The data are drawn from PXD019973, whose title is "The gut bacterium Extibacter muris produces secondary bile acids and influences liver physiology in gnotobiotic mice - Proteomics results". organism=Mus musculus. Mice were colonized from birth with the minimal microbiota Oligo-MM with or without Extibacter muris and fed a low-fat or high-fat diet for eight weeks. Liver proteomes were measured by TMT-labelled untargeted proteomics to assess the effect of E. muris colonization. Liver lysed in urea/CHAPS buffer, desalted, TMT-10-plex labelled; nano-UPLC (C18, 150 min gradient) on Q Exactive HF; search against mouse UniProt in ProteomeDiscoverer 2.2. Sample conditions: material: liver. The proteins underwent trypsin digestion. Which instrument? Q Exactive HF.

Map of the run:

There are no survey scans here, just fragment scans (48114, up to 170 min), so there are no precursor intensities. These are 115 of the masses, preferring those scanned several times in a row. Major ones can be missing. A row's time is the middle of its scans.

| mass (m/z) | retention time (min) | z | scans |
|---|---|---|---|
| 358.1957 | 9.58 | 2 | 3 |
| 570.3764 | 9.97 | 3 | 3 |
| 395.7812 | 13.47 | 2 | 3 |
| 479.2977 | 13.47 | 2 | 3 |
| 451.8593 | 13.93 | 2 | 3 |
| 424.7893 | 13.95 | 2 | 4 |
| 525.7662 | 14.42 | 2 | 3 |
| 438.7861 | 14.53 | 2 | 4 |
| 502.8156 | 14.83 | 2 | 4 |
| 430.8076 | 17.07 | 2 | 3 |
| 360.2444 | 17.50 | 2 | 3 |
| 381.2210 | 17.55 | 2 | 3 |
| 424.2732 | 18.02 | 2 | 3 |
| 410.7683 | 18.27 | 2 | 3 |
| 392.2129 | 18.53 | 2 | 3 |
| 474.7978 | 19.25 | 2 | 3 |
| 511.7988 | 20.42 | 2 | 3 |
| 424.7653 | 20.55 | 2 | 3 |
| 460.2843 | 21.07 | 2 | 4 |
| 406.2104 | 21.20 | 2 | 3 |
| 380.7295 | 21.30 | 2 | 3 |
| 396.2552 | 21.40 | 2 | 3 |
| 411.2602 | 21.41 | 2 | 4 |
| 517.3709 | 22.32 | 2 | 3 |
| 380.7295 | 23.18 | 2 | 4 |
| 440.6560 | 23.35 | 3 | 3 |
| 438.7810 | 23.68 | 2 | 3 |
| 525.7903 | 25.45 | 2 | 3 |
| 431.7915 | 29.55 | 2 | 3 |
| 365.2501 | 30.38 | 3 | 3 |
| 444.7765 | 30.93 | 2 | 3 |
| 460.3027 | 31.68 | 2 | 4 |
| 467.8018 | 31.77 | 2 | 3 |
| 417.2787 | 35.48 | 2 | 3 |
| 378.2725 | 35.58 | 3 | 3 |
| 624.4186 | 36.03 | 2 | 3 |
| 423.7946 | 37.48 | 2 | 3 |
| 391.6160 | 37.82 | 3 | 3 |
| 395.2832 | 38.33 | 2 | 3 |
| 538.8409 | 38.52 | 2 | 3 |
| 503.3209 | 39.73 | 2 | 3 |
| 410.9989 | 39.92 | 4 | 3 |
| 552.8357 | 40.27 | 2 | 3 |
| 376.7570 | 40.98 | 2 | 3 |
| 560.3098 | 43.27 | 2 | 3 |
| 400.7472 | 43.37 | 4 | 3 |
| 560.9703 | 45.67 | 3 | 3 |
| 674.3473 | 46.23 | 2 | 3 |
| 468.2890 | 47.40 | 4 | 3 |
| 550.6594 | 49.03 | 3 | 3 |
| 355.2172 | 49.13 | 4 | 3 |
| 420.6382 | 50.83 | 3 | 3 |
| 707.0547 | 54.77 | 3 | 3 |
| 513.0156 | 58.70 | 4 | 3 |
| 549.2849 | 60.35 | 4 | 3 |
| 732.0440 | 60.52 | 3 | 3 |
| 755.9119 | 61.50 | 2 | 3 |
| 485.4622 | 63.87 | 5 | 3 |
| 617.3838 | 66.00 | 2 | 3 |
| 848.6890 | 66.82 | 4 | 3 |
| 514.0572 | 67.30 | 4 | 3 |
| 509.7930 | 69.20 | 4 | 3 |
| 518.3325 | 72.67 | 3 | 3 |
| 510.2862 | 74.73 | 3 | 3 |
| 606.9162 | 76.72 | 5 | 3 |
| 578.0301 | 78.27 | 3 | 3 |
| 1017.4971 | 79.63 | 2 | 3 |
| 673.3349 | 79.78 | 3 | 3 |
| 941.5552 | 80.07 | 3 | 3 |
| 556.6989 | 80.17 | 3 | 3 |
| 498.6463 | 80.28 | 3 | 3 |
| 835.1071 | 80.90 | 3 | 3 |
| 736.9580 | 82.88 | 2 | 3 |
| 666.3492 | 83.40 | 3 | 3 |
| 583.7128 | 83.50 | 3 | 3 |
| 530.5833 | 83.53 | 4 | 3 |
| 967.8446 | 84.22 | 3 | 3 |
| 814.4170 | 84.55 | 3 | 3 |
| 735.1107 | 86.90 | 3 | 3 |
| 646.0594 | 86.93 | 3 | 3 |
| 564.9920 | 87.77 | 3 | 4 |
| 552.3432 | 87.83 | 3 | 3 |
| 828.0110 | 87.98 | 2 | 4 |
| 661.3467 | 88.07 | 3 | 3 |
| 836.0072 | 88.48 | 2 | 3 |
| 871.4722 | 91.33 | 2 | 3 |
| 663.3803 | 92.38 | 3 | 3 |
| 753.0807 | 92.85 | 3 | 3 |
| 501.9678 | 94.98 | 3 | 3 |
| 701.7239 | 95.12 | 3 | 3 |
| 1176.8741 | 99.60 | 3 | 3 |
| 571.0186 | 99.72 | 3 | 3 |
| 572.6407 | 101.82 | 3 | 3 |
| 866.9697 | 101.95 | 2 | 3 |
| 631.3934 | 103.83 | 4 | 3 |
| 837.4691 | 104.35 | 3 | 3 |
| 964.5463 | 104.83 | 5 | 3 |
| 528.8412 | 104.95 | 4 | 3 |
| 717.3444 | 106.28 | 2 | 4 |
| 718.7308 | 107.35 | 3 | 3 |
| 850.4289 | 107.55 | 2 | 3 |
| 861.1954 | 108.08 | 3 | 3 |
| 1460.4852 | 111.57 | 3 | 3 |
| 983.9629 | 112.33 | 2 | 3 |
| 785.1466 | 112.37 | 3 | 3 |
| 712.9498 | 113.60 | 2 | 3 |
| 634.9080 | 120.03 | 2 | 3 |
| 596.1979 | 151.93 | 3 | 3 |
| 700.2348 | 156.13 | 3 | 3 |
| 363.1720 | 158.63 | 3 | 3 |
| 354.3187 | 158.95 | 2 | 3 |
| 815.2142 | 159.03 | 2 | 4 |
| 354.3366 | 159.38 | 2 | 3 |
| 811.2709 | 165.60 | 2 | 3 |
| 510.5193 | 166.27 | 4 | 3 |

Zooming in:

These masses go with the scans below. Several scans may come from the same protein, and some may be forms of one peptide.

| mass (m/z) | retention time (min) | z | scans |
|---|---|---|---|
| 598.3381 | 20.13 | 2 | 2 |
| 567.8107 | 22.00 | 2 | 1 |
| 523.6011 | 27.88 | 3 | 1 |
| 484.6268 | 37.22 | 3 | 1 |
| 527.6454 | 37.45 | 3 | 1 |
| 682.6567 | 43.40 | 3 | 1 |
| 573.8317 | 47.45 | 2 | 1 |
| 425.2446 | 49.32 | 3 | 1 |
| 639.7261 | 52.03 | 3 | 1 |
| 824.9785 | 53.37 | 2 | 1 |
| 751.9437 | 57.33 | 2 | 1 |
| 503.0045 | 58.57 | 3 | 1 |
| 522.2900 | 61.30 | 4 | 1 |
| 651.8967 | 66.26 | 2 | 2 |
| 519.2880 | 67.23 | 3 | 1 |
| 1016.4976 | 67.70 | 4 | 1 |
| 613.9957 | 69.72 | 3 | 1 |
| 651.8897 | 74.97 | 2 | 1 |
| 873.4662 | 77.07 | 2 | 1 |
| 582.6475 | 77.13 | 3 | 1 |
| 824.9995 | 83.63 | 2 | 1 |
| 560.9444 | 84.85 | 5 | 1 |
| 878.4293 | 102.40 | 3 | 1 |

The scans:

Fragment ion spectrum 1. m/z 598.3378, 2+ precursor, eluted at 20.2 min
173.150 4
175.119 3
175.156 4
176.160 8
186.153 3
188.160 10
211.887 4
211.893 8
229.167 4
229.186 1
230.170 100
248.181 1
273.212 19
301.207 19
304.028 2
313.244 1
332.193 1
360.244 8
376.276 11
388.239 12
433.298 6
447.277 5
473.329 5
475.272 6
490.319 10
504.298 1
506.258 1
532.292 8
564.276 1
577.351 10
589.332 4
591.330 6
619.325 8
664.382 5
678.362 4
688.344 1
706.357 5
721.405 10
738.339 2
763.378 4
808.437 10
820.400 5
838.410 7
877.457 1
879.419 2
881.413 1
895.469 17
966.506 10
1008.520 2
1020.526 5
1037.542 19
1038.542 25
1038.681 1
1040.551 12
Interpreted peaks:
m/z 376.276: y1 +K(tmt)
m/z 433.298: y2 +G
m/z 490.319: y3 +G
m/z 577.351: y4 +S
m/z 664.382: y5 +S
m/z 721.405: y6 +G
m/z 808.437: y7 +S
m/z 895.469: y8 +S
m/z 301.207: b1 +(tmt)-A
m/z 388.239: b2 +S
m/z 475.272: b3 +S
m/z 532.292: b4 +G
m/z 619.325: b5 +S
m/z 706.357: b6 +S
m/z 763.378: b7 +G
m/z 820.400: b8 +G
m/z 877.457: y8-18
m/z 688.344: b6-18
m/z 273.212: a1
m/z 360.244: a2
m/z 447.277: a3
m/z 504.298: a4
m/z 591.330: a5
m/z 678.362: a6
m/z 589.332: prec-18(2+)
m/z 230.170: intact tag
Proposed peptide: (tmt)-ASSGSSGGK(tmt) (99%)
From: Apoptosis-inducing factor 1, mitochondrial (Aifm1, Q9Z0X1)

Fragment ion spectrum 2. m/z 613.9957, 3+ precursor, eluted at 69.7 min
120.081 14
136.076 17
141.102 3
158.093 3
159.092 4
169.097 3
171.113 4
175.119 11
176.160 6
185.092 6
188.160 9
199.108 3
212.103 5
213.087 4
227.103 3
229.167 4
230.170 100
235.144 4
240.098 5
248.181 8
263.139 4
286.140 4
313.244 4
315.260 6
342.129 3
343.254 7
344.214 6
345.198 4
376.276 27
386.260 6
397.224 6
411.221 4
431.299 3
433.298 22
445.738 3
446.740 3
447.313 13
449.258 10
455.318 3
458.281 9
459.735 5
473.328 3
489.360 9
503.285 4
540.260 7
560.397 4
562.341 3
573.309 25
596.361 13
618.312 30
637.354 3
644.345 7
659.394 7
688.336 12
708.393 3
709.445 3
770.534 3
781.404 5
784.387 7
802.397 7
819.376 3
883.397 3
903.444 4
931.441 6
Interpreted peaks:
m/z 376.276: y1 +K(tmt)
m/z 433.298: y2 +G
m/z 596.361: y3 +Y
m/z 709.445: y4 +L
m/z 343.254: b1 +(tmt)-L
m/z 503.285: b2 +C(cam)
m/z 618.312: b3 +D
m/z 802.397: b5 +PS
m/z 931.441: b6 +E
m/z 784.387: b5-18
m/z 315.260: a1
m/z 903.444: a6
m/z 136.076: immonium Y
m/z 230.170: intact tag
Proposed peptide: (tmt)-LC(cam)DPSEQALYGK(tmt) isolated at M+1 (99%)
From: Mitochondrial amidoxime-reducing component 1 (Mtarc1, Q9CW42)

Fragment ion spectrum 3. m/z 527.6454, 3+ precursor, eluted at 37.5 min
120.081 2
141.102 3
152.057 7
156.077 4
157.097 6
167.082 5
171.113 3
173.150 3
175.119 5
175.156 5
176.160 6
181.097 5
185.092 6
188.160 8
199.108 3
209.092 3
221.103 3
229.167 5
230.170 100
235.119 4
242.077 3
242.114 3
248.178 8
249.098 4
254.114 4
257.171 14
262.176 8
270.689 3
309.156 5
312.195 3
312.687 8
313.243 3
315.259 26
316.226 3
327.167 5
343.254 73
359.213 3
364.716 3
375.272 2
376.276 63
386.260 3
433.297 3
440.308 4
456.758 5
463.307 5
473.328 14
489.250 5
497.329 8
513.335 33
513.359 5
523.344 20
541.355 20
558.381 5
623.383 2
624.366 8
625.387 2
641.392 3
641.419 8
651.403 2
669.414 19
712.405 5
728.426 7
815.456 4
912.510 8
Interpreted peaks:
m/z 376.276: y1 +K(tmt)
m/z 513.335: y2 +H
m/z 257.171: y2(2+)
m/z 641.392: y3 +Q
m/z 728.426: y4 +S
m/z 364.716: y4(2+)
m/z 815.456: y5 +S
m/z 912.510: y6 +P
m/z 456.758: y6(2+)
m/z 343.254: b1 +(tmt)-I
m/z 440.308: b2 +P
m/z 541.355: b3 +T
m/z 669.414: b4 +Q
m/z 623.383: y3-18
m/z 624.366: y3-17
m/z 312.687: y3-17(2+)
m/z 523.344: b3-18
m/z 651.403: b4-18
m/z 315.259: a1
m/z 513.359: a3
m/z 641.419: a4
m/z 157.097: int. PS-28
m/z 167.082: int. PS-18
m/z 171.113: int. PT-28
m/z 181.097: int. PT-18
m/z 185.092: int. PS
m/z 199.108: int. PT
m/z 309.156: int. PTQ-18
m/z 327.167: int. PTQ
m/z 230.170: intact tag
Proposed peptide: (tmt)-IPTQPSSQHK(tmt) (99%)
From: Golgi reassembly-stacking protein 1 (Gorasp1, Q91X51)

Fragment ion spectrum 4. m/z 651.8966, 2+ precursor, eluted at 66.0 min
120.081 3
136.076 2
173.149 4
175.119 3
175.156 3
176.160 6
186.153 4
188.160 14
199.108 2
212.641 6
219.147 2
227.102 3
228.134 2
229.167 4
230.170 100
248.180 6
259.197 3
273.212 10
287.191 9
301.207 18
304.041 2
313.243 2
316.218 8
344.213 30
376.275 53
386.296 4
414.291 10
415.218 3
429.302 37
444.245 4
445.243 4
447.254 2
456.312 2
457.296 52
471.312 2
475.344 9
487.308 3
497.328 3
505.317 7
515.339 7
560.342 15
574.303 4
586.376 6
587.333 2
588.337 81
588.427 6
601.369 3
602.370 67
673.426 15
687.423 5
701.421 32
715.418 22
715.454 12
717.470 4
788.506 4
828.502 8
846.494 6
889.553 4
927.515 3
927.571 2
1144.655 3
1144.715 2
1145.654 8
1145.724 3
Interpreted peaks:
m/z 376.275: y1 +K(tmt)
m/z 505.317: y2 +E
m/z 602.370: y3 +P
m/z 715.454: y4 +L
m/z 846.494: y5 +M
m/z 287.191: b1 +(tmt)-G
m/z 344.213: b2 +G
m/z 457.296: b3 +I
m/z 588.337: b4 +M
m/z 701.421: b5 +L
m/z 927.515: b7 +PE
m/z 487.308: y2-18
m/z 259.197: a1
m/z 316.218: a2
m/z 429.302: a3
m/z 560.342: a4
m/z 673.426: a5
m/z 199.108: int. PE-28
m/z 227.102: int. PE
m/z 230.170: intact tag
Proposed peptide: (tmt)-GGIMLPEK(tmt) (99%)
From: 10 kDa heat shock protein, mitochondrial (Hspe1, Q64433)

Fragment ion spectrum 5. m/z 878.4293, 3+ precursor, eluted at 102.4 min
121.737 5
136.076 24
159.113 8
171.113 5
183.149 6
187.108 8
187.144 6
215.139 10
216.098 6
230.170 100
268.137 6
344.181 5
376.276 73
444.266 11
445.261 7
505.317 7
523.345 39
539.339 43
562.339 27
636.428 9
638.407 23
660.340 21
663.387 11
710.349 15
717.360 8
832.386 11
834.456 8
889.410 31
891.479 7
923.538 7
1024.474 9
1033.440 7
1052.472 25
Interpreted peaks:
m/z 376.276: y1 +K(tmt)
m/z 523.345: y2 +F
m/z 636.428: y3 +L
m/z 444.266: b2 +(tmt)-VD
m/z 660.340: b4 +TD
m/z 717.360: b5 +G
m/z 832.386: b6 +N(deam)
m/z 889.410: b7 +G
m/z 1052.472: b8 +Y
m/z 1024.474: a8
m/z 136.076: immonium Y
m/z 230.170: intact tag
Proposed peptide: (tmt)-VDTDGN(deam)GYISC(cam)NELNDLFK(tmt) (99%)
From: Plastin-2 (Lcp1, Q61233)

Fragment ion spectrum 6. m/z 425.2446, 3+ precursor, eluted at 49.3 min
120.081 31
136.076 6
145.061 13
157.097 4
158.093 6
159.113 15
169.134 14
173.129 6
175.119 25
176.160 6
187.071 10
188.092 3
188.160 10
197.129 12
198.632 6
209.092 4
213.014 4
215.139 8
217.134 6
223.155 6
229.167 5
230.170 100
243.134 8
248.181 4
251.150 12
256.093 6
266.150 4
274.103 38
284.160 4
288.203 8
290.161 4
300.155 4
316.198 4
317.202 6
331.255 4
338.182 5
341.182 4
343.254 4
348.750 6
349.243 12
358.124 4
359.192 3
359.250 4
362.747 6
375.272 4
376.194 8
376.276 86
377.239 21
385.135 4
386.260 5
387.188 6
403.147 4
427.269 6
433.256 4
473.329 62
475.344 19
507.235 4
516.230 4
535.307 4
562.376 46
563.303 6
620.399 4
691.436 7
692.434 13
Interpreted peaks:
m/z 376.276: y1 +K(tmt)
m/z 475.344: y2 +V
m/z 562.376: y3 +S
m/z 145.061: b2 +SG
m/z 274.103: b3 +E
m/z 387.188: b4 +I
m/z 516.230: b5 +E
m/z 359.250: y1-17
m/z 256.093: b3-18
m/z 359.192: a4
m/z 266.150: int. PVS-18
m/z 284.160: int. PVS
m/z 300.155: int. GEI
m/z 230.170: intact tag
Proposed peptide: SGEIEPVSVK(tmt) (99%)
From: 10 kDa heat shock protein, mitochondrial (Hspe1, Q64433)

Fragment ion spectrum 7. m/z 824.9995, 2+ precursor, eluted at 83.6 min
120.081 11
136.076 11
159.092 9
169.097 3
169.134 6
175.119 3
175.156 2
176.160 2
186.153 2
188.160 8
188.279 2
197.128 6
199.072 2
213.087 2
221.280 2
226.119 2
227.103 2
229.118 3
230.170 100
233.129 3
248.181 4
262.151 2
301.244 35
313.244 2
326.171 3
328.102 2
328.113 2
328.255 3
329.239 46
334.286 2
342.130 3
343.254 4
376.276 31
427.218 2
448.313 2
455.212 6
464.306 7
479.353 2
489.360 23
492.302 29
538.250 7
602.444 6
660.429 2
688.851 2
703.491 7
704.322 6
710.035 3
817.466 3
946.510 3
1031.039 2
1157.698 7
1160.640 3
Interpreted peaks:
m/z 376.276: y1 +K(tmt)
m/z 489.360: y2 +L
m/z 602.444: y3 +L
m/z 703.491: y4 +T
m/z 1157.698: y8
m/z 329.239: b1 +(tmt)-V
m/z 492.302: b2 +Y
m/z 817.466: b5 +PVE
m/z 946.510: b6 +E
m/z 1160.640: b8 +TL
m/z 301.244: a1
m/z 464.306: a2
m/z 169.134: int. PV-28
m/z 197.128: int. PV
m/z 229.118: int. VE
m/z 326.171: int. PVE
m/z 455.212: int. PVEE
m/z 136.076: immonium Y
m/z 230.170: intact tag
Proposed peptide: (tmt)-VYPVEETLLK(tmt) (99%)
From: La ribonucleoprotein 1B (Larp1b, F6U5V1)

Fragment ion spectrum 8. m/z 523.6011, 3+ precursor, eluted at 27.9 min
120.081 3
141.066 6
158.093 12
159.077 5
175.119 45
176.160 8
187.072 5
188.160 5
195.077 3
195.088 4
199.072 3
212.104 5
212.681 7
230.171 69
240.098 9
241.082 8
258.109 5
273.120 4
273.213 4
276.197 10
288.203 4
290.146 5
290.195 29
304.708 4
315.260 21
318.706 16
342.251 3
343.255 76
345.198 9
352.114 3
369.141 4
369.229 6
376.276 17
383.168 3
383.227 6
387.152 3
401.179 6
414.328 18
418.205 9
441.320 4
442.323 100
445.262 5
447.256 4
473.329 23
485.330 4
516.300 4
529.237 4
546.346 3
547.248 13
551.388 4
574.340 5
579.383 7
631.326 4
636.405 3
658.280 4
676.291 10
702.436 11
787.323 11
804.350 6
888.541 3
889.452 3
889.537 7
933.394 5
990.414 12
Interpreted peaks:
m/z 175.119: y1 +R
m/z 290.146: y2 +D
m/z 418.205: y3 +Q
m/z 547.248: y4 +E
m/z 676.291: y5 +E
m/z 804.350: y6 +Q
m/z 933.394: y7 +E
m/z 990.414: y8 +G
m/z 343.255: b1 +(tmt)-L
m/z 442.323: b2 +V
m/z 579.383: b3 +H
m/z 290.195: b3(2+)
m/z 636.405: b4 +G
m/z 318.706: b4(2+)
m/z 383.227: b5(2+) +E
m/z 447.256: b6(2+) +Q
m/z 158.093: y1-17
m/z 273.120: y2-17
m/z 401.179: y3-17
m/z 529.237: y4-18
m/z 658.280: y5-18
m/z 787.323: y6-17
m/z 631.326: b9-18(2+)
m/z 315.260: a1
m/z 414.328: a2
m/z 551.388: a3
m/z 159.077: int. GE-28
m/z 187.072: int. GE
m/z 195.088: int. HG
m/z 240.098: int. EQ-18
m/z 258.109: int. EQ
m/z 369.141: int. EQE-18
m/z 387.152: int. EQE
m/z 230.171: intact tag
Proposed peptide: (tmt)-LVHGEQEEQDR (99%)
From: Alpha-hemoglobin-stabilizing protein (Ahsp, Q9CY02)

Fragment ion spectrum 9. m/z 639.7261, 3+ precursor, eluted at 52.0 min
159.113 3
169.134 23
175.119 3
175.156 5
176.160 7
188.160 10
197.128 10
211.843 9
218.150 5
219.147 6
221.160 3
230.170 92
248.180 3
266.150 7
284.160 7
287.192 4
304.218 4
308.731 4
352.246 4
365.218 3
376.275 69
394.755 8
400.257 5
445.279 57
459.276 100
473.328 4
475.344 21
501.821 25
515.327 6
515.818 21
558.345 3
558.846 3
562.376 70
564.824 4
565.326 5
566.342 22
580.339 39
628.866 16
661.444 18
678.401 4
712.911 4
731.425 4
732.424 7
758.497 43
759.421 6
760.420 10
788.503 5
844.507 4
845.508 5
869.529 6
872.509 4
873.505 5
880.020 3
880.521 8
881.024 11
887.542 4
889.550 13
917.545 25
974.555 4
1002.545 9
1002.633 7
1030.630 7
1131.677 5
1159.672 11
Compared with scan 6, the neutral mass is about 643.44 Da heavier. Shared peaks include scan 6's y1, y2 and y3. Moved by the same mass: scan 6's b2 to 788.503 (b4 here), b3 to 917.545 (b5 here), b4 to 1030.630 (b6 here), b5 to 1159.672 (b7 here).
Interpreted peaks:
m/z 376.275: y1 +K(tmt)
m/z 475.344: y2 +V
m/z 562.376: y3 +S
m/z 661.444: y4 +V
m/z 758.497: y5 +P
m/z 887.542: y6 +E
m/z 287.192: b1 +(tmt)-G
m/z 788.503: b4 +K(tmt)SG
m/z 394.755: b4(2+)
m/z 917.545: b5 +E
m/z 459.276: b5(2+)
m/z 1030.630: b6 +I
m/z 515.818: b6(2+)
m/z 1159.672: b7 +E
m/z 580.339: b7(2+)
m/z 628.866: b8(2+) +P
m/z 678.401: b9(2+) +V
m/z 869.529: y6-18
m/z 712.911: b10-18(2+)
m/z 889.550: a5
m/z 1002.633: a6
m/z 1131.677: a7
m/z 169.134: int. PV-28
m/z 197.128: int. PV
m/z 266.150: int. PVS-18
m/z 284.160: int. PVS
m/z 230.170: intact tag
Proposed peptide: (tmt)-GK(tmt)SGEIEPVSVK(tmt) (99%)
From: 10 kDa heat shock protein, mitochondrial (Hspe1, Q64433)

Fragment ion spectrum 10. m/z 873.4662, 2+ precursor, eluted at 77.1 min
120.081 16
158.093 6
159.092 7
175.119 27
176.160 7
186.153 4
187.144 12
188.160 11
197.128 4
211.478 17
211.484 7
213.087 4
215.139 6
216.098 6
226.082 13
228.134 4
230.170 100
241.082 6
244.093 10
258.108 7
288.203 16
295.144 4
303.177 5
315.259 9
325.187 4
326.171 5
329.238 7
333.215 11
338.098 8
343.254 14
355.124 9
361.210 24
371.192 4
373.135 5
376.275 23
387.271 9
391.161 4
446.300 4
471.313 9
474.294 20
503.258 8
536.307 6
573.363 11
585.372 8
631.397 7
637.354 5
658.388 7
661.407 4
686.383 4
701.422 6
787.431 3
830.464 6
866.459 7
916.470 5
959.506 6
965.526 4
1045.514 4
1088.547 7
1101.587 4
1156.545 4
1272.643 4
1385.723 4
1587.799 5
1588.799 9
Interpreted peaks:
m/z 175.119: y1 +R
m/z 288.203: y2 +I
m/z 658.388: y5 +LQE
m/z 787.431: y6 +E
m/z 916.470: y7 +E
m/z 1045.514: y8 +E
m/z 1272.643: y10 +VQ
m/z 1385.723: y11 +L
m/z 361.210: b1 +(tmt)-M
m/z 474.294: b2 +L
m/z 573.363: b3 +V
m/z 701.422: b4 +Q
m/z 830.464: b5 +E
m/z 959.506: b6 +E
m/z 1088.547: b7 +E
m/z 158.093: y1-17
m/z 1156.545: y9-17
m/z 333.215: a1
m/z 446.300: a2
m/z 371.192: int. ELQ
m/z 230.170: intact tag
Proposed peptide: (tmt)-MLVQEEELQEIR (99%)
From: NADPH-dependent 3-keto-steroid reductase Hsd3b5 (Hsd3b5, Q61694) (or a close relative)

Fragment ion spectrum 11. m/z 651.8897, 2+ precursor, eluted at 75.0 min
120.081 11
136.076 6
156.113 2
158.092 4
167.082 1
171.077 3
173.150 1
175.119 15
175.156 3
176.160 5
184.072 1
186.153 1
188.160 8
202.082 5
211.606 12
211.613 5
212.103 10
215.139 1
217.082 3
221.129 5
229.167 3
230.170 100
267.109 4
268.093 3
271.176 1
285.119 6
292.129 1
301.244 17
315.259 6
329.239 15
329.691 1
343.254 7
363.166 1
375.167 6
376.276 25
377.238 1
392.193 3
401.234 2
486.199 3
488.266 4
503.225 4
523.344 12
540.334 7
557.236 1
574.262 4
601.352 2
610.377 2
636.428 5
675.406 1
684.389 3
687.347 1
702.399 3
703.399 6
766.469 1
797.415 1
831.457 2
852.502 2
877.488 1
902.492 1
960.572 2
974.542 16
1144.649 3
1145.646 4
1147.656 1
Interpreted peaks:
m/z 175.119: y1 +R
m/z 877.488: y7
m/z 974.542: y8 +P
m/z 329.239: b1 +(tmt)-V
m/z 540.334: b3 +PN
m/z 703.399: b4 +Y
m/z 831.457: b5 +Q
m/z 902.492: b6 +A
m/z 158.092: y1-17
m/z 271.176: y2-17
m/z 301.244: a1
m/z 675.406: a4
m/z 363.166: int. YQA
m/z 375.167: int. PNY
m/z 503.225: int. PNYQ
m/z 574.262: int. PNYQA
m/z 687.347: int. PNYQAL
m/z 136.076: immonium Y
m/z 230.170: intact tag
Proposed peptide: (tmt)-VPNYQALLR (99%)
From: Collagen alpha-1(VI) chain (Col6a1, Q04857)

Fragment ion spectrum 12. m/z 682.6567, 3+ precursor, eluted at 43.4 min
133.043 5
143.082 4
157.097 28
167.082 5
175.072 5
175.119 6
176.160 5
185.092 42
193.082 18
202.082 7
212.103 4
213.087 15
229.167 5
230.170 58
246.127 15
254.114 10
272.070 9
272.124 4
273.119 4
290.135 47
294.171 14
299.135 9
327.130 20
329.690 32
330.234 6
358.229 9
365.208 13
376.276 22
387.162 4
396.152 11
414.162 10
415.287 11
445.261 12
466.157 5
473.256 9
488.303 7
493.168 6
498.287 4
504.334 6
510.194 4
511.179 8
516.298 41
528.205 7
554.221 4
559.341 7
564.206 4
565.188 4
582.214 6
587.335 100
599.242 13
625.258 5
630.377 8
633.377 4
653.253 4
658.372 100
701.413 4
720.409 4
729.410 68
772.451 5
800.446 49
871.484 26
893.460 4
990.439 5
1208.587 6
Interpreted peaks:
m/z 193.082: y2 +SS
m/z 290.135: y3 +P
m/z 358.229: b2 +(tmt)-GA
m/z 445.261: b3 +S
m/z 516.298: b4 +A
m/z 587.335: b5 +A
m/z 658.372: b6 +A
m/z 729.410: b7 +A
m/z 800.446: b8 +A
m/z 871.484: b9 +A
m/z 175.072: y2-18
m/z 272.124: y3-18
m/z 498.287: b4-18
m/z 330.234: a2
m/z 488.303: a4
m/z 559.341: a5
m/z 630.377: a6
m/z 701.413: a7
m/z 772.451: a8
m/z 143.082: int. AA
m/z 157.097: int. PS-28
m/z 167.082: int. PS-18
m/z 185.092: int. PS
m/z 202.082: int. NS
m/z 213.087: int. PD
m/z 273.119: int. SNA
m/z 327.130: int. PDN
m/z 387.162: int. NSNA
m/z 414.162: int. PDNS
m/z 528.205: int. PDNSN
m/z 599.242: int. PDNSNA
m/z 230.170: intact tag
Proposed peptide: (tmt)-GASAAAAAAPDNSNAASEPSS (99%)
From: Selenide, water dikinase 2 (Sephs2, P97364)

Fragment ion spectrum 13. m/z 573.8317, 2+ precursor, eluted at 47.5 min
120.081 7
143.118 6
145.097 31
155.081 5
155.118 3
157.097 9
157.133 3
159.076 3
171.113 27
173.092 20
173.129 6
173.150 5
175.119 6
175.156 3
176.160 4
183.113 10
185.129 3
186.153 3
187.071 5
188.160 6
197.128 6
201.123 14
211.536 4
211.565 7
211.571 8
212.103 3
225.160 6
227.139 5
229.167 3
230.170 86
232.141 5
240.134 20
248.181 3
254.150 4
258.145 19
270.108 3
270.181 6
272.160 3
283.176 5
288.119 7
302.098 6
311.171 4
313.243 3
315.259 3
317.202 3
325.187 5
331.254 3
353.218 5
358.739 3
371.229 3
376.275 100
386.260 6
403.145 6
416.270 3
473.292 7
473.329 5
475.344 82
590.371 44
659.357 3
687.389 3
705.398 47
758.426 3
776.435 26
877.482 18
Interpreted peaks:
m/z 376.275: y1 +K(tmt)
m/z 475.344: y2 +V
m/z 590.371: y3 +D
m/z 705.398: y4 +D
m/z 776.435: y5 +A
m/z 877.482: y6 +T
m/z 171.113: b2 +LG
m/z 270.181: b3 +V
m/z 371.229: b4 +T
m/z 687.389: y4-18
m/z 758.426: y5-18
m/z 353.218: b4-18
m/z 143.118: a2
m/z 145.097: int. TA-28
m/z 155.081: int. TA-18
m/z 157.097: int. GV
m/z 159.076: int. AD-28
m/z 173.092: int. TA
m/z 173.129: int. VT-28
m/z 183.113: int. VT-18
m/z 187.071: int. AD
m/z 201.123: int. VT
m/z 240.134: int. GVT-18
m/z 254.150: int. VTA-18
m/z 258.145: int. GVT
m/z 270.108: int. TAD-18
m/z 272.160: int. VTA
m/z 288.119: int. TAD
m/z 302.098: int. ADD
m/z 403.145: int. TADD
m/z 230.170: intact tag
Proposed peptide: LGVTADDVK(tmt) (99%)
From: Malate dehydrogenase, cytoplasmic (Mdh1, P14152)

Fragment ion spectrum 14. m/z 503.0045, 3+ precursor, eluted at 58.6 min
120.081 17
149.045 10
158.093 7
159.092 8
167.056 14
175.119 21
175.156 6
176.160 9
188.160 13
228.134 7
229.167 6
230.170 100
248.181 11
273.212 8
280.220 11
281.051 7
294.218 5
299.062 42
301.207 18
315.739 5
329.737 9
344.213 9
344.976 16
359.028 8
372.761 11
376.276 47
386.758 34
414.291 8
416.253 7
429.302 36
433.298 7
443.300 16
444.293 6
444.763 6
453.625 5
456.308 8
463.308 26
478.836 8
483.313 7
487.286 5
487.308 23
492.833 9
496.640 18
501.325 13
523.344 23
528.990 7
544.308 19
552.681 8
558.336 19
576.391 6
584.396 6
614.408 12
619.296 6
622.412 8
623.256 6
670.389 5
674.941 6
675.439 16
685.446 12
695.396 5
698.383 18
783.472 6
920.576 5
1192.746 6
Interpreted peaks:
m/z 376.276: y1 +K(tmt)
m/z 523.344: y2 +F
m/z 622.412: y3 +V
m/z 294.218: b1(2+) +(tmt)-K(tmt)
m/z 329.737: b2(2+) +A
m/z 675.439: y4-18
m/z 120.081: immonium F
m/z 230.170: intact tag
Proposed peptide: (tmt)-K(tmt)ARAVFK(tmt) (90%)
From: U3 small nucleolar RNA-associated protein 6 homolog (Utp6, Q8VCY6)
Likely interfering peptide: (tmt)-AWGPGLHGGIVGR, charge 3, m/z 502.62; its peaks: y1 175.119, y4 444.293, b2 487.286, b3 544.308, y6 558.336, y7 695.396, b5 698.383

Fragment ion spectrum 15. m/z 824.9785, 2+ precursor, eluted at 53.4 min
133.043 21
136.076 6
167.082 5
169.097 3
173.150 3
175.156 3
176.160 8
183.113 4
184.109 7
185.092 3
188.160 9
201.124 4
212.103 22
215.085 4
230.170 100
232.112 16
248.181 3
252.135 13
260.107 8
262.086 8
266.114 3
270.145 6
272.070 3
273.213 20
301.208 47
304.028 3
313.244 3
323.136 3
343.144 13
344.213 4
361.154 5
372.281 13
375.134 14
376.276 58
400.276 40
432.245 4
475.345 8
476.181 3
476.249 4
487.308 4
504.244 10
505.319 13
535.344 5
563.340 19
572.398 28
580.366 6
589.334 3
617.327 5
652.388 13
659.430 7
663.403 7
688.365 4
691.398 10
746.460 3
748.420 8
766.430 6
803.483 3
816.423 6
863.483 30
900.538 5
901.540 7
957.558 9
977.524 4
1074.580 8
Interpreted peaks:
m/z 376.276: y1 +K(tmt)
m/z 475.345: y2 +V
m/z 572.398: y3 +P
m/z 659.430: y4 +S
m/z 746.460: y5 +S
m/z 803.483: y6 +G
m/z 900.538: y7 +P
m/z 957.558: y8 +G
m/z 301.208: b1 +(tmt)-A
m/z 400.276: b2 +V
m/z 563.340: b3 +Y
m/z 691.398: b4 +Q
m/z 748.420: b5 +G
m/z 273.213: a1
m/z 372.281: a2
m/z 535.344: a3
m/z 663.403: a4
m/z 212.103: int. GPG
m/z 136.076: immonium Y
m/z 230.170: intact tag
m/z 901.540: y7+i
Proposed peptide: (tmt)-AVYQGPGSSPVK(tmt) isolated at M+1 (90%)
From: Catechol O-methyltransferase (Comt, O88587)

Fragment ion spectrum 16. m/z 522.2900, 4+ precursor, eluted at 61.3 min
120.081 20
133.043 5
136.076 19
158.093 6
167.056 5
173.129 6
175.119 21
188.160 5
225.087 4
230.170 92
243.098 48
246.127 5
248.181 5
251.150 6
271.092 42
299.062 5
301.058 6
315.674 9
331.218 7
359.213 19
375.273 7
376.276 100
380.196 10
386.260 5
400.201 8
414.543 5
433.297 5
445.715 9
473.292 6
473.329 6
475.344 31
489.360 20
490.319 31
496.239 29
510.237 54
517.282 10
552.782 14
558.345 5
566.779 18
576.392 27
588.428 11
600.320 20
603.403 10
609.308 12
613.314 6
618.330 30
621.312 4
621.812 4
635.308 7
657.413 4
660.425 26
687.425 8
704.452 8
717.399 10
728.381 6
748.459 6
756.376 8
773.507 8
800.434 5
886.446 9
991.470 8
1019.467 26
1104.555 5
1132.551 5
Interpreted peaks:
m/z 376.276: y1 +K(tmt)
m/z 489.360: y2 +L
m/z 576.392: y3 +S
m/z 704.452: y4 +Q
m/z 359.213: b1 +(tmt)-E
m/z 315.674: b3(2+) +RD
m/z 380.196: b4(2+) +E
m/z 445.715: b5(2+) +M
m/z 1019.467: b6 +E
m/z 510.237: b6(2+)
m/z 1132.551: b7 +I
m/z 566.779: b7(2+)
m/z 635.308: b8(2+) +H
m/z 687.425: y4-17
m/z 613.314: b3-17
m/z 331.218: a1
m/z 991.470: a6
m/z 1104.555: a7
m/z 230.170: intact tag
Proposed peptide: (tmt)-ERDEMEIHLQSLK(tmt) (99%)
From: Golgin subfamily A member 3 (Golga3, P55937)

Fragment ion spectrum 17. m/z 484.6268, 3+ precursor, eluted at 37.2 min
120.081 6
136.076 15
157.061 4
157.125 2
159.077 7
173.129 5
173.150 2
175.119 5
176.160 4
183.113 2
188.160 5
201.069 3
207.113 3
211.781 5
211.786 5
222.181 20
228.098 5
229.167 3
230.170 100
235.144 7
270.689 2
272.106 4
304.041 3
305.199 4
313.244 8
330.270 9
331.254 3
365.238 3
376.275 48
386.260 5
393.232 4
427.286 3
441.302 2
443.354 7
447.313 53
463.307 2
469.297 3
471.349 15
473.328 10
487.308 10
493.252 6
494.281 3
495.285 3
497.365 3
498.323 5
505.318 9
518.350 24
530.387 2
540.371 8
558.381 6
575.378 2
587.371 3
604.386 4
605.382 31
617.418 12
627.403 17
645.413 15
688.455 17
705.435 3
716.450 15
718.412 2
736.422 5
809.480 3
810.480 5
Interpreted peaks:
m/z 376.275: y1 +K(tmt)
m/z 447.313: y2 +A
m/z 518.350: y3 +A
m/z 605.382: y4 +S
m/z 736.422: y5 +M
m/z 471.349: b2 +K(tmt)L
m/z 558.381: b3 +S
m/z 645.413: b4 +S
m/z 716.450: b5 +A
m/z 587.371: y4-18
m/z 718.412: y5-18
m/z 540.371: b3-18
m/z 270.689: b3-18(2+)
m/z 627.403: b4-18
m/z 494.281: b8-18(2+)
m/z 330.270: a1
m/z 443.354: a2
m/z 530.387: a3
m/z 617.418: a4
m/z 688.455: a5
m/z 159.077: int. SA
m/z 230.170: intact tag
Proposed peptide: K(tmt)LSSAMSAAK(tmt) (95%)
From: Malate dehydrogenase, cytoplasmic (Mdh1, P14152)

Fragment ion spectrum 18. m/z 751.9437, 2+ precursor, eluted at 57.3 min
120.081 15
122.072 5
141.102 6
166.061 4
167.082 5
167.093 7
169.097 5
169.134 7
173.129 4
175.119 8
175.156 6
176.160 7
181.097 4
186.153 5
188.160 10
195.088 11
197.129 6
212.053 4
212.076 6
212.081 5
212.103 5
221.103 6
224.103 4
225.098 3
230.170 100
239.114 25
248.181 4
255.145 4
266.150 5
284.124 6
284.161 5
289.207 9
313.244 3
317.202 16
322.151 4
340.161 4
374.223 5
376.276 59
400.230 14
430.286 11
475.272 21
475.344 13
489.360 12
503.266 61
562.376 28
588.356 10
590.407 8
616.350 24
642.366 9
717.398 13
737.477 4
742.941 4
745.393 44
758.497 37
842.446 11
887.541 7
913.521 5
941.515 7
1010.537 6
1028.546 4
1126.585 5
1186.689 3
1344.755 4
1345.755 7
Against scan 6, the neutral mass is about 229.16 Da heavier. Shared peaks include that scan's y1, y2 and y3. Shifted by that mass: scan 6's b2 to 374.223, b3 to 503.266, b4 to 616.350, b5 to 745.393.
Interpreted peaks:
m/z 376.276: y1 +K(tmt)
m/z 475.344: y2 +V
m/z 562.376: y3 +S
m/z 758.497: y5 +PV
m/z 887.541: y6 +E
m/z 1186.689: y9 +GEI
m/z 317.202: b1 +(tmt)-S
m/z 374.223: b2 +G
m/z 503.266: b3 +E
m/z 616.350: b4 +I
m/z 745.393: b5 +E
m/z 842.446: b6 +P
m/z 941.515: b7 +V
m/z 1028.546: b8 +S
m/z 1010.537: b8-18
m/z 289.207: a1
m/z 475.272: a3
m/z 588.356: a4
m/z 717.398: a5
m/z 913.521: a7
m/z 742.941: prec-18(2+)
m/z 169.134: int. PV-28
m/z 197.129: int. PV
m/z 266.150: int. PVS-18
m/z 284.161: int. PVS
m/z 230.170: intact tag
Proposed peptide: (tmt)-SGEIEPVSVK(tmt) (99%)
From: 10 kDa heat shock protein, mitochondrial (Hspe1, Q64433)

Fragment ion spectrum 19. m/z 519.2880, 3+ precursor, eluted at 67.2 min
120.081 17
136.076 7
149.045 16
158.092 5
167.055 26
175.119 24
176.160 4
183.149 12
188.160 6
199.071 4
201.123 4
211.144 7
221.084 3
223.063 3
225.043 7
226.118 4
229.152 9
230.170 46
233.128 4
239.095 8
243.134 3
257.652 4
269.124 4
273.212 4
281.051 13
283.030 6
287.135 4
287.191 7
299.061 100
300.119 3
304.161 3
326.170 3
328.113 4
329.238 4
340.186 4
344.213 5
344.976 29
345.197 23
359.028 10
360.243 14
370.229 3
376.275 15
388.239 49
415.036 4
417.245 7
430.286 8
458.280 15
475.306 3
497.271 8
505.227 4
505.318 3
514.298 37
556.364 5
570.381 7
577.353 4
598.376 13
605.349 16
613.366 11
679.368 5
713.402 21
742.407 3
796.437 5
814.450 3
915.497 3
Interpreted peaks:
m/z 175.119: y1 +R
m/z 304.161: y2 +E
m/z 417.245: y3 +L
m/z 514.298: y4 +P
m/z 257.652: y4(2+)
m/z 613.366: y5 +V
m/z 742.407: y6 +E
m/z 287.191: b1 +(tmt)-G
m/z 388.239: b2 +T
m/z 598.376: b4 +PL
m/z 713.402: b5 +D
m/z 814.450: b6 +T
m/z 158.092: y1-17
m/z 287.135: y2-17
m/z 497.271: y4-17
m/z 370.229: b2-18
m/z 796.437: b6-18
m/z 360.243: a2
m/z 570.381: a4
m/z 326.170: int. PLD
m/z 340.186: int. PLE
m/z 230.170: intact tag
Proposed peptide: (tmt)-GTPLDTEVPLER (99%)
From: Pyruvate carboxylase, mitochondrial (Pc, Q05920)

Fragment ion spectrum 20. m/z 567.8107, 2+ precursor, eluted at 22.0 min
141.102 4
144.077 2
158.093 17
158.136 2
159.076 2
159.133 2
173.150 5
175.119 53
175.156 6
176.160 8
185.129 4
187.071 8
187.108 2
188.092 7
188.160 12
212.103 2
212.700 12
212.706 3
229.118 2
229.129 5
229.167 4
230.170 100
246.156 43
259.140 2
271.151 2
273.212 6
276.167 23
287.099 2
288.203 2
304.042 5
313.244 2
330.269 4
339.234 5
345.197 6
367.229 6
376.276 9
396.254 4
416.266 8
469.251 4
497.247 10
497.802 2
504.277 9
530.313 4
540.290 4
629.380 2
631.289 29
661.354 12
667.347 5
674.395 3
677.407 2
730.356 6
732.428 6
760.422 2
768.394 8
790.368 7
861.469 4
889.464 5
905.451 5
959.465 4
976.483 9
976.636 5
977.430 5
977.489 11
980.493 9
Interpreted peaks:
m/z 175.119: y1 +R
m/z 246.156: y2 +A
m/z 416.266: y5(2+) +K(tmt)VE
m/z 661.354: b4
m/z 760.422: b5 +V
m/z 889.464: b6 +E
m/z 158.093: y1-17
m/z 229.129: y2-17
m/z 732.428: a5
m/z 861.469: a6
m/z 530.313: int. GDK(tmt)
m/z 629.380: int. GDK(tmt)V
m/z 230.170: intact tag
Proposed peptide: MGDK(tmt)VEAR (98%)
From: Pyruvate carboxylase, mitochondrial (Pc, Q05920)

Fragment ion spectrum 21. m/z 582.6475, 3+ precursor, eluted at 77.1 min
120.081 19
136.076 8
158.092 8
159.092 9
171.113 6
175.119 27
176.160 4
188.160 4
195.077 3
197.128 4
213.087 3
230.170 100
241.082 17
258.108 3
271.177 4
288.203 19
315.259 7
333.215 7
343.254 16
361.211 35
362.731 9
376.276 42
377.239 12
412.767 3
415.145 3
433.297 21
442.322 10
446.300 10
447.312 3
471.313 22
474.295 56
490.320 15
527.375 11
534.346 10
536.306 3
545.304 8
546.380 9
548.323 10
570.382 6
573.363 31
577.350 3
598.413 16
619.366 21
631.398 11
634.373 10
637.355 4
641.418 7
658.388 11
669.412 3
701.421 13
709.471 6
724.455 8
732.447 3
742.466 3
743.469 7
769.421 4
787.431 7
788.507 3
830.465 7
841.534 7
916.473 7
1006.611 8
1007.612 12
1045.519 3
Same neutral mass as scan 10, in a different charge state and at about the same time. Recurring here: that scan's b4, b5, y1, y2, y5, y6, y7 and y8.
Interpreted peaks:
m/z 175.119: y1 +R
m/z 288.203: y2 +I
m/z 545.304: y4 +QE
m/z 658.388: y5 +L
m/z 787.431: y6 +E
m/z 916.473: y7 +E
m/z 1045.519: y8 +E
m/z 361.211: b1 +(tmt)-M
m/z 474.295: b2 +L
m/z 573.363: b3 +V
m/z 701.421: b4 +Q
m/z 830.465: b5 +E
m/z 158.092: y1-17
m/z 271.177: y2-17
m/z 769.421: y6-18
m/z 333.215: a1
m/z 446.300: a2
m/z 230.170: intact tag
Proposed peptide: (tmt)-MLVQEEELQEIR (99%)
From: NADPH-dependent 3-keto-steroid reductase Hsd3b5 (Hsd3b5, Q61694) (or a close relative)

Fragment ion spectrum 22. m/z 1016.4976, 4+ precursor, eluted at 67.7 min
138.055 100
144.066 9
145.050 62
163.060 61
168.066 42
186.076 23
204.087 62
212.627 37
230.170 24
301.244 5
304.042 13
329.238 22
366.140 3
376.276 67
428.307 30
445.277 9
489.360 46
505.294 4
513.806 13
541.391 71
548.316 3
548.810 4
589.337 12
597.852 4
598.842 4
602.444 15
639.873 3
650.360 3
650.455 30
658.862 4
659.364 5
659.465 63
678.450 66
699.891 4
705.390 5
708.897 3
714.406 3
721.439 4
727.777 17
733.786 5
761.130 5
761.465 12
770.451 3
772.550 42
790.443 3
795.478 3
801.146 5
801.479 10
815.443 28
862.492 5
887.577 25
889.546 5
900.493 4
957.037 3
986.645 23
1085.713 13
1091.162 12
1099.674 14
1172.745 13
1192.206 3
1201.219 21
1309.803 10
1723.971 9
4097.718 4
Interpreted peaks:
m/z 376.276: y1 +K(tmt)
m/z 489.360: y2 +I
m/z 602.444: y3 +L
m/z 659.465: y4 +G
m/z 772.550: y5 +I
m/z 887.577: y6 +D
m/z 986.645: y7 +V
m/z 1085.713: y8 +V
m/z 1172.745: y9 +S
m/z 1309.803: y10 +H
m/z 329.238: b1 +(tmt)-V
m/z 428.307: b2 +V
m/z 541.391: b3 +L
m/z 678.450: b4 +H
m/z 889.546: b6 +PN
m/z 445.277: b6(2+)
m/z 513.806: b7(2+) +H
m/z 770.451: b12(2+)
m/z 505.294: b7-17(2+)
m/z 548.316: b8-18(2+)
m/z 548.810: b8-17(2+)
m/z 597.852: b9-18(2+)
m/z 705.390: b11-17(2+)
m/z 790.443: b13-17(2+)
m/z 301.244: a1
m/z 650.455: a4
m/z 138.055: HexNAc fragment
m/z 144.066: HexNAc fragment
m/z 168.066: HexNAc-2H2O
m/z 186.076: HexNAc-H2O
m/z 204.087: HexNAc
m/z 366.140: HexHexNAc
m/z 801.146: Y1(3+)
m/z 1099.674: Y0(2+)
m/z 1201.219: Y1(2+)
m/z 230.170: intact tag
m/z 801.479: Y1(3+)+i
Proposed peptide: (tmt)-VVLHPN(HexNAc2Hex9)HSVVDIGLIK(tmt) (90%)
From: Haptoglobin (Hp, Q61646)

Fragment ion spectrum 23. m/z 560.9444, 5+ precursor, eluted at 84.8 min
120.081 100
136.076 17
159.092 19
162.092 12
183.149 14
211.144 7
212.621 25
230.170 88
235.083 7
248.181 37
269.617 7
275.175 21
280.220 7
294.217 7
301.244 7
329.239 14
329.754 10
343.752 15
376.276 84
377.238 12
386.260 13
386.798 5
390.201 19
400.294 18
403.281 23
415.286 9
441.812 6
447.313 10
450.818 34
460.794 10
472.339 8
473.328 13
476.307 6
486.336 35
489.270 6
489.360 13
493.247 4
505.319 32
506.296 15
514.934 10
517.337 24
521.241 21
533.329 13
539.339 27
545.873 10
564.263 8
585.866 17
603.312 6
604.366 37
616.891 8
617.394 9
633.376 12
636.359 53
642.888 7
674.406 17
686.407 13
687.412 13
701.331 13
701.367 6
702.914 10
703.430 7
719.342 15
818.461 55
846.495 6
Interpreted peaks: no ion series assigned
Proposed peptide: no confident match

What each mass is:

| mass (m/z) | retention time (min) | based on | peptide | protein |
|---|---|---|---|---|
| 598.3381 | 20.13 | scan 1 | (tmt)-ASSGSSGGK(tmt) | Aifm1 |
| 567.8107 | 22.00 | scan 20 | MGDK(tmt)VEAR | Pc |
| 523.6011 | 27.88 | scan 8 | (tmt)-LVHGEQEEQDR | Ahsp |
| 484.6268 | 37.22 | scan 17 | K(tmt)LSSAMSAAK(tmt) | Mdh1 |
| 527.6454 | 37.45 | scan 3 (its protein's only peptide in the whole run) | (tmt)-IPTQPSSQHK(tmt) | Gorasp1 (rests on one peptide) |
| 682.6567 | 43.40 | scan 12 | (tmt)-GASAAAAAAPDNSNAASEPSS | Sephs2 |
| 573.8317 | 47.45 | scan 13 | LGVTADDVK(tmt) | Mdh1 |
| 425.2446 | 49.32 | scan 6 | SGEIEPVSVK(tmt) | Hspe1 |
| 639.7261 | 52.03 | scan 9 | (tmt)-GK(tmt)SGEIEPVSVK(tmt) | Hspe1 |
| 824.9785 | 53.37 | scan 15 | (tmt)-AVYQGPGSSPVK(tmt) isolated at M+1 | Comt |
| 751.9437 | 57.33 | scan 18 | (tmt)-SGEIEPVSVK(tmt) | Hspe1 |
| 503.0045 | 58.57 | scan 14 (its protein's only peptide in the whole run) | (tmt)-K(tmt)ARAVFK(tmt) | Utp6 (rests on one peptide) |
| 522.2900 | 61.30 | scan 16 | (tmt)-ERDEMEIHLQSLK(tmt) | Golga3 |
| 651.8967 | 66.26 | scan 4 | (tmt)-GGIMLPEK(tmt) | Hspe1 |
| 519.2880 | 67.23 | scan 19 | (tmt)-GTPLDTEVPLER | Pc |
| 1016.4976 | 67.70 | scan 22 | (tmt)-VVLHPN(HexNAc2Hex9)HSVVDIGLIK(tmt) | Hp |
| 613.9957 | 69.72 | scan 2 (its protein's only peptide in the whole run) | (tmt)-LC(cam)DPSEQALYGK(tmt) isolated at M+1 | Mtarc1 (rests on one peptide) |
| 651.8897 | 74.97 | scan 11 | (tmt)-VPNYQALLR | Col6a1 |
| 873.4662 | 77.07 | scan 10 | (tmt)-MLVQEEELQEIR | Hsd3b5 (or a close relative) |
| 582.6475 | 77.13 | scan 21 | (tmt)-MLVQEEELQEIR | Hsd3b5 (or a close relative) |
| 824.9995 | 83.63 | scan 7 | (tmt)-VYPVEETLLK(tmt) | Larp1b |
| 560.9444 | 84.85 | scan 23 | unknown | - |
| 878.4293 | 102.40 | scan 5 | (tmt)-VDTDGN(deam)GYISC(cam)NELNDLFK(tmt) | Lcp1 |

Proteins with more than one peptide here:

- Scans 4, 6, 9 and 18: 3 peptides of 10 kDa heat shock protein, mitochondrial (Hspe1, Q64433). These scans cover residues 29-36 and 55-66 of its 102 residues.
- Scans 13 and 17: 2 peptides of Malate dehydrogenase, cytoplasmic (Mdh1, P14152). These scans cover residues 171-179 and 239-248 of its 334 residues.
- Scans 19 and 20: 2 peptides of Pyruvate carboxylase, mitochondrial (Pc, Q05920). These scans cover residues 149-156 and 819-830 of its 1178 residues.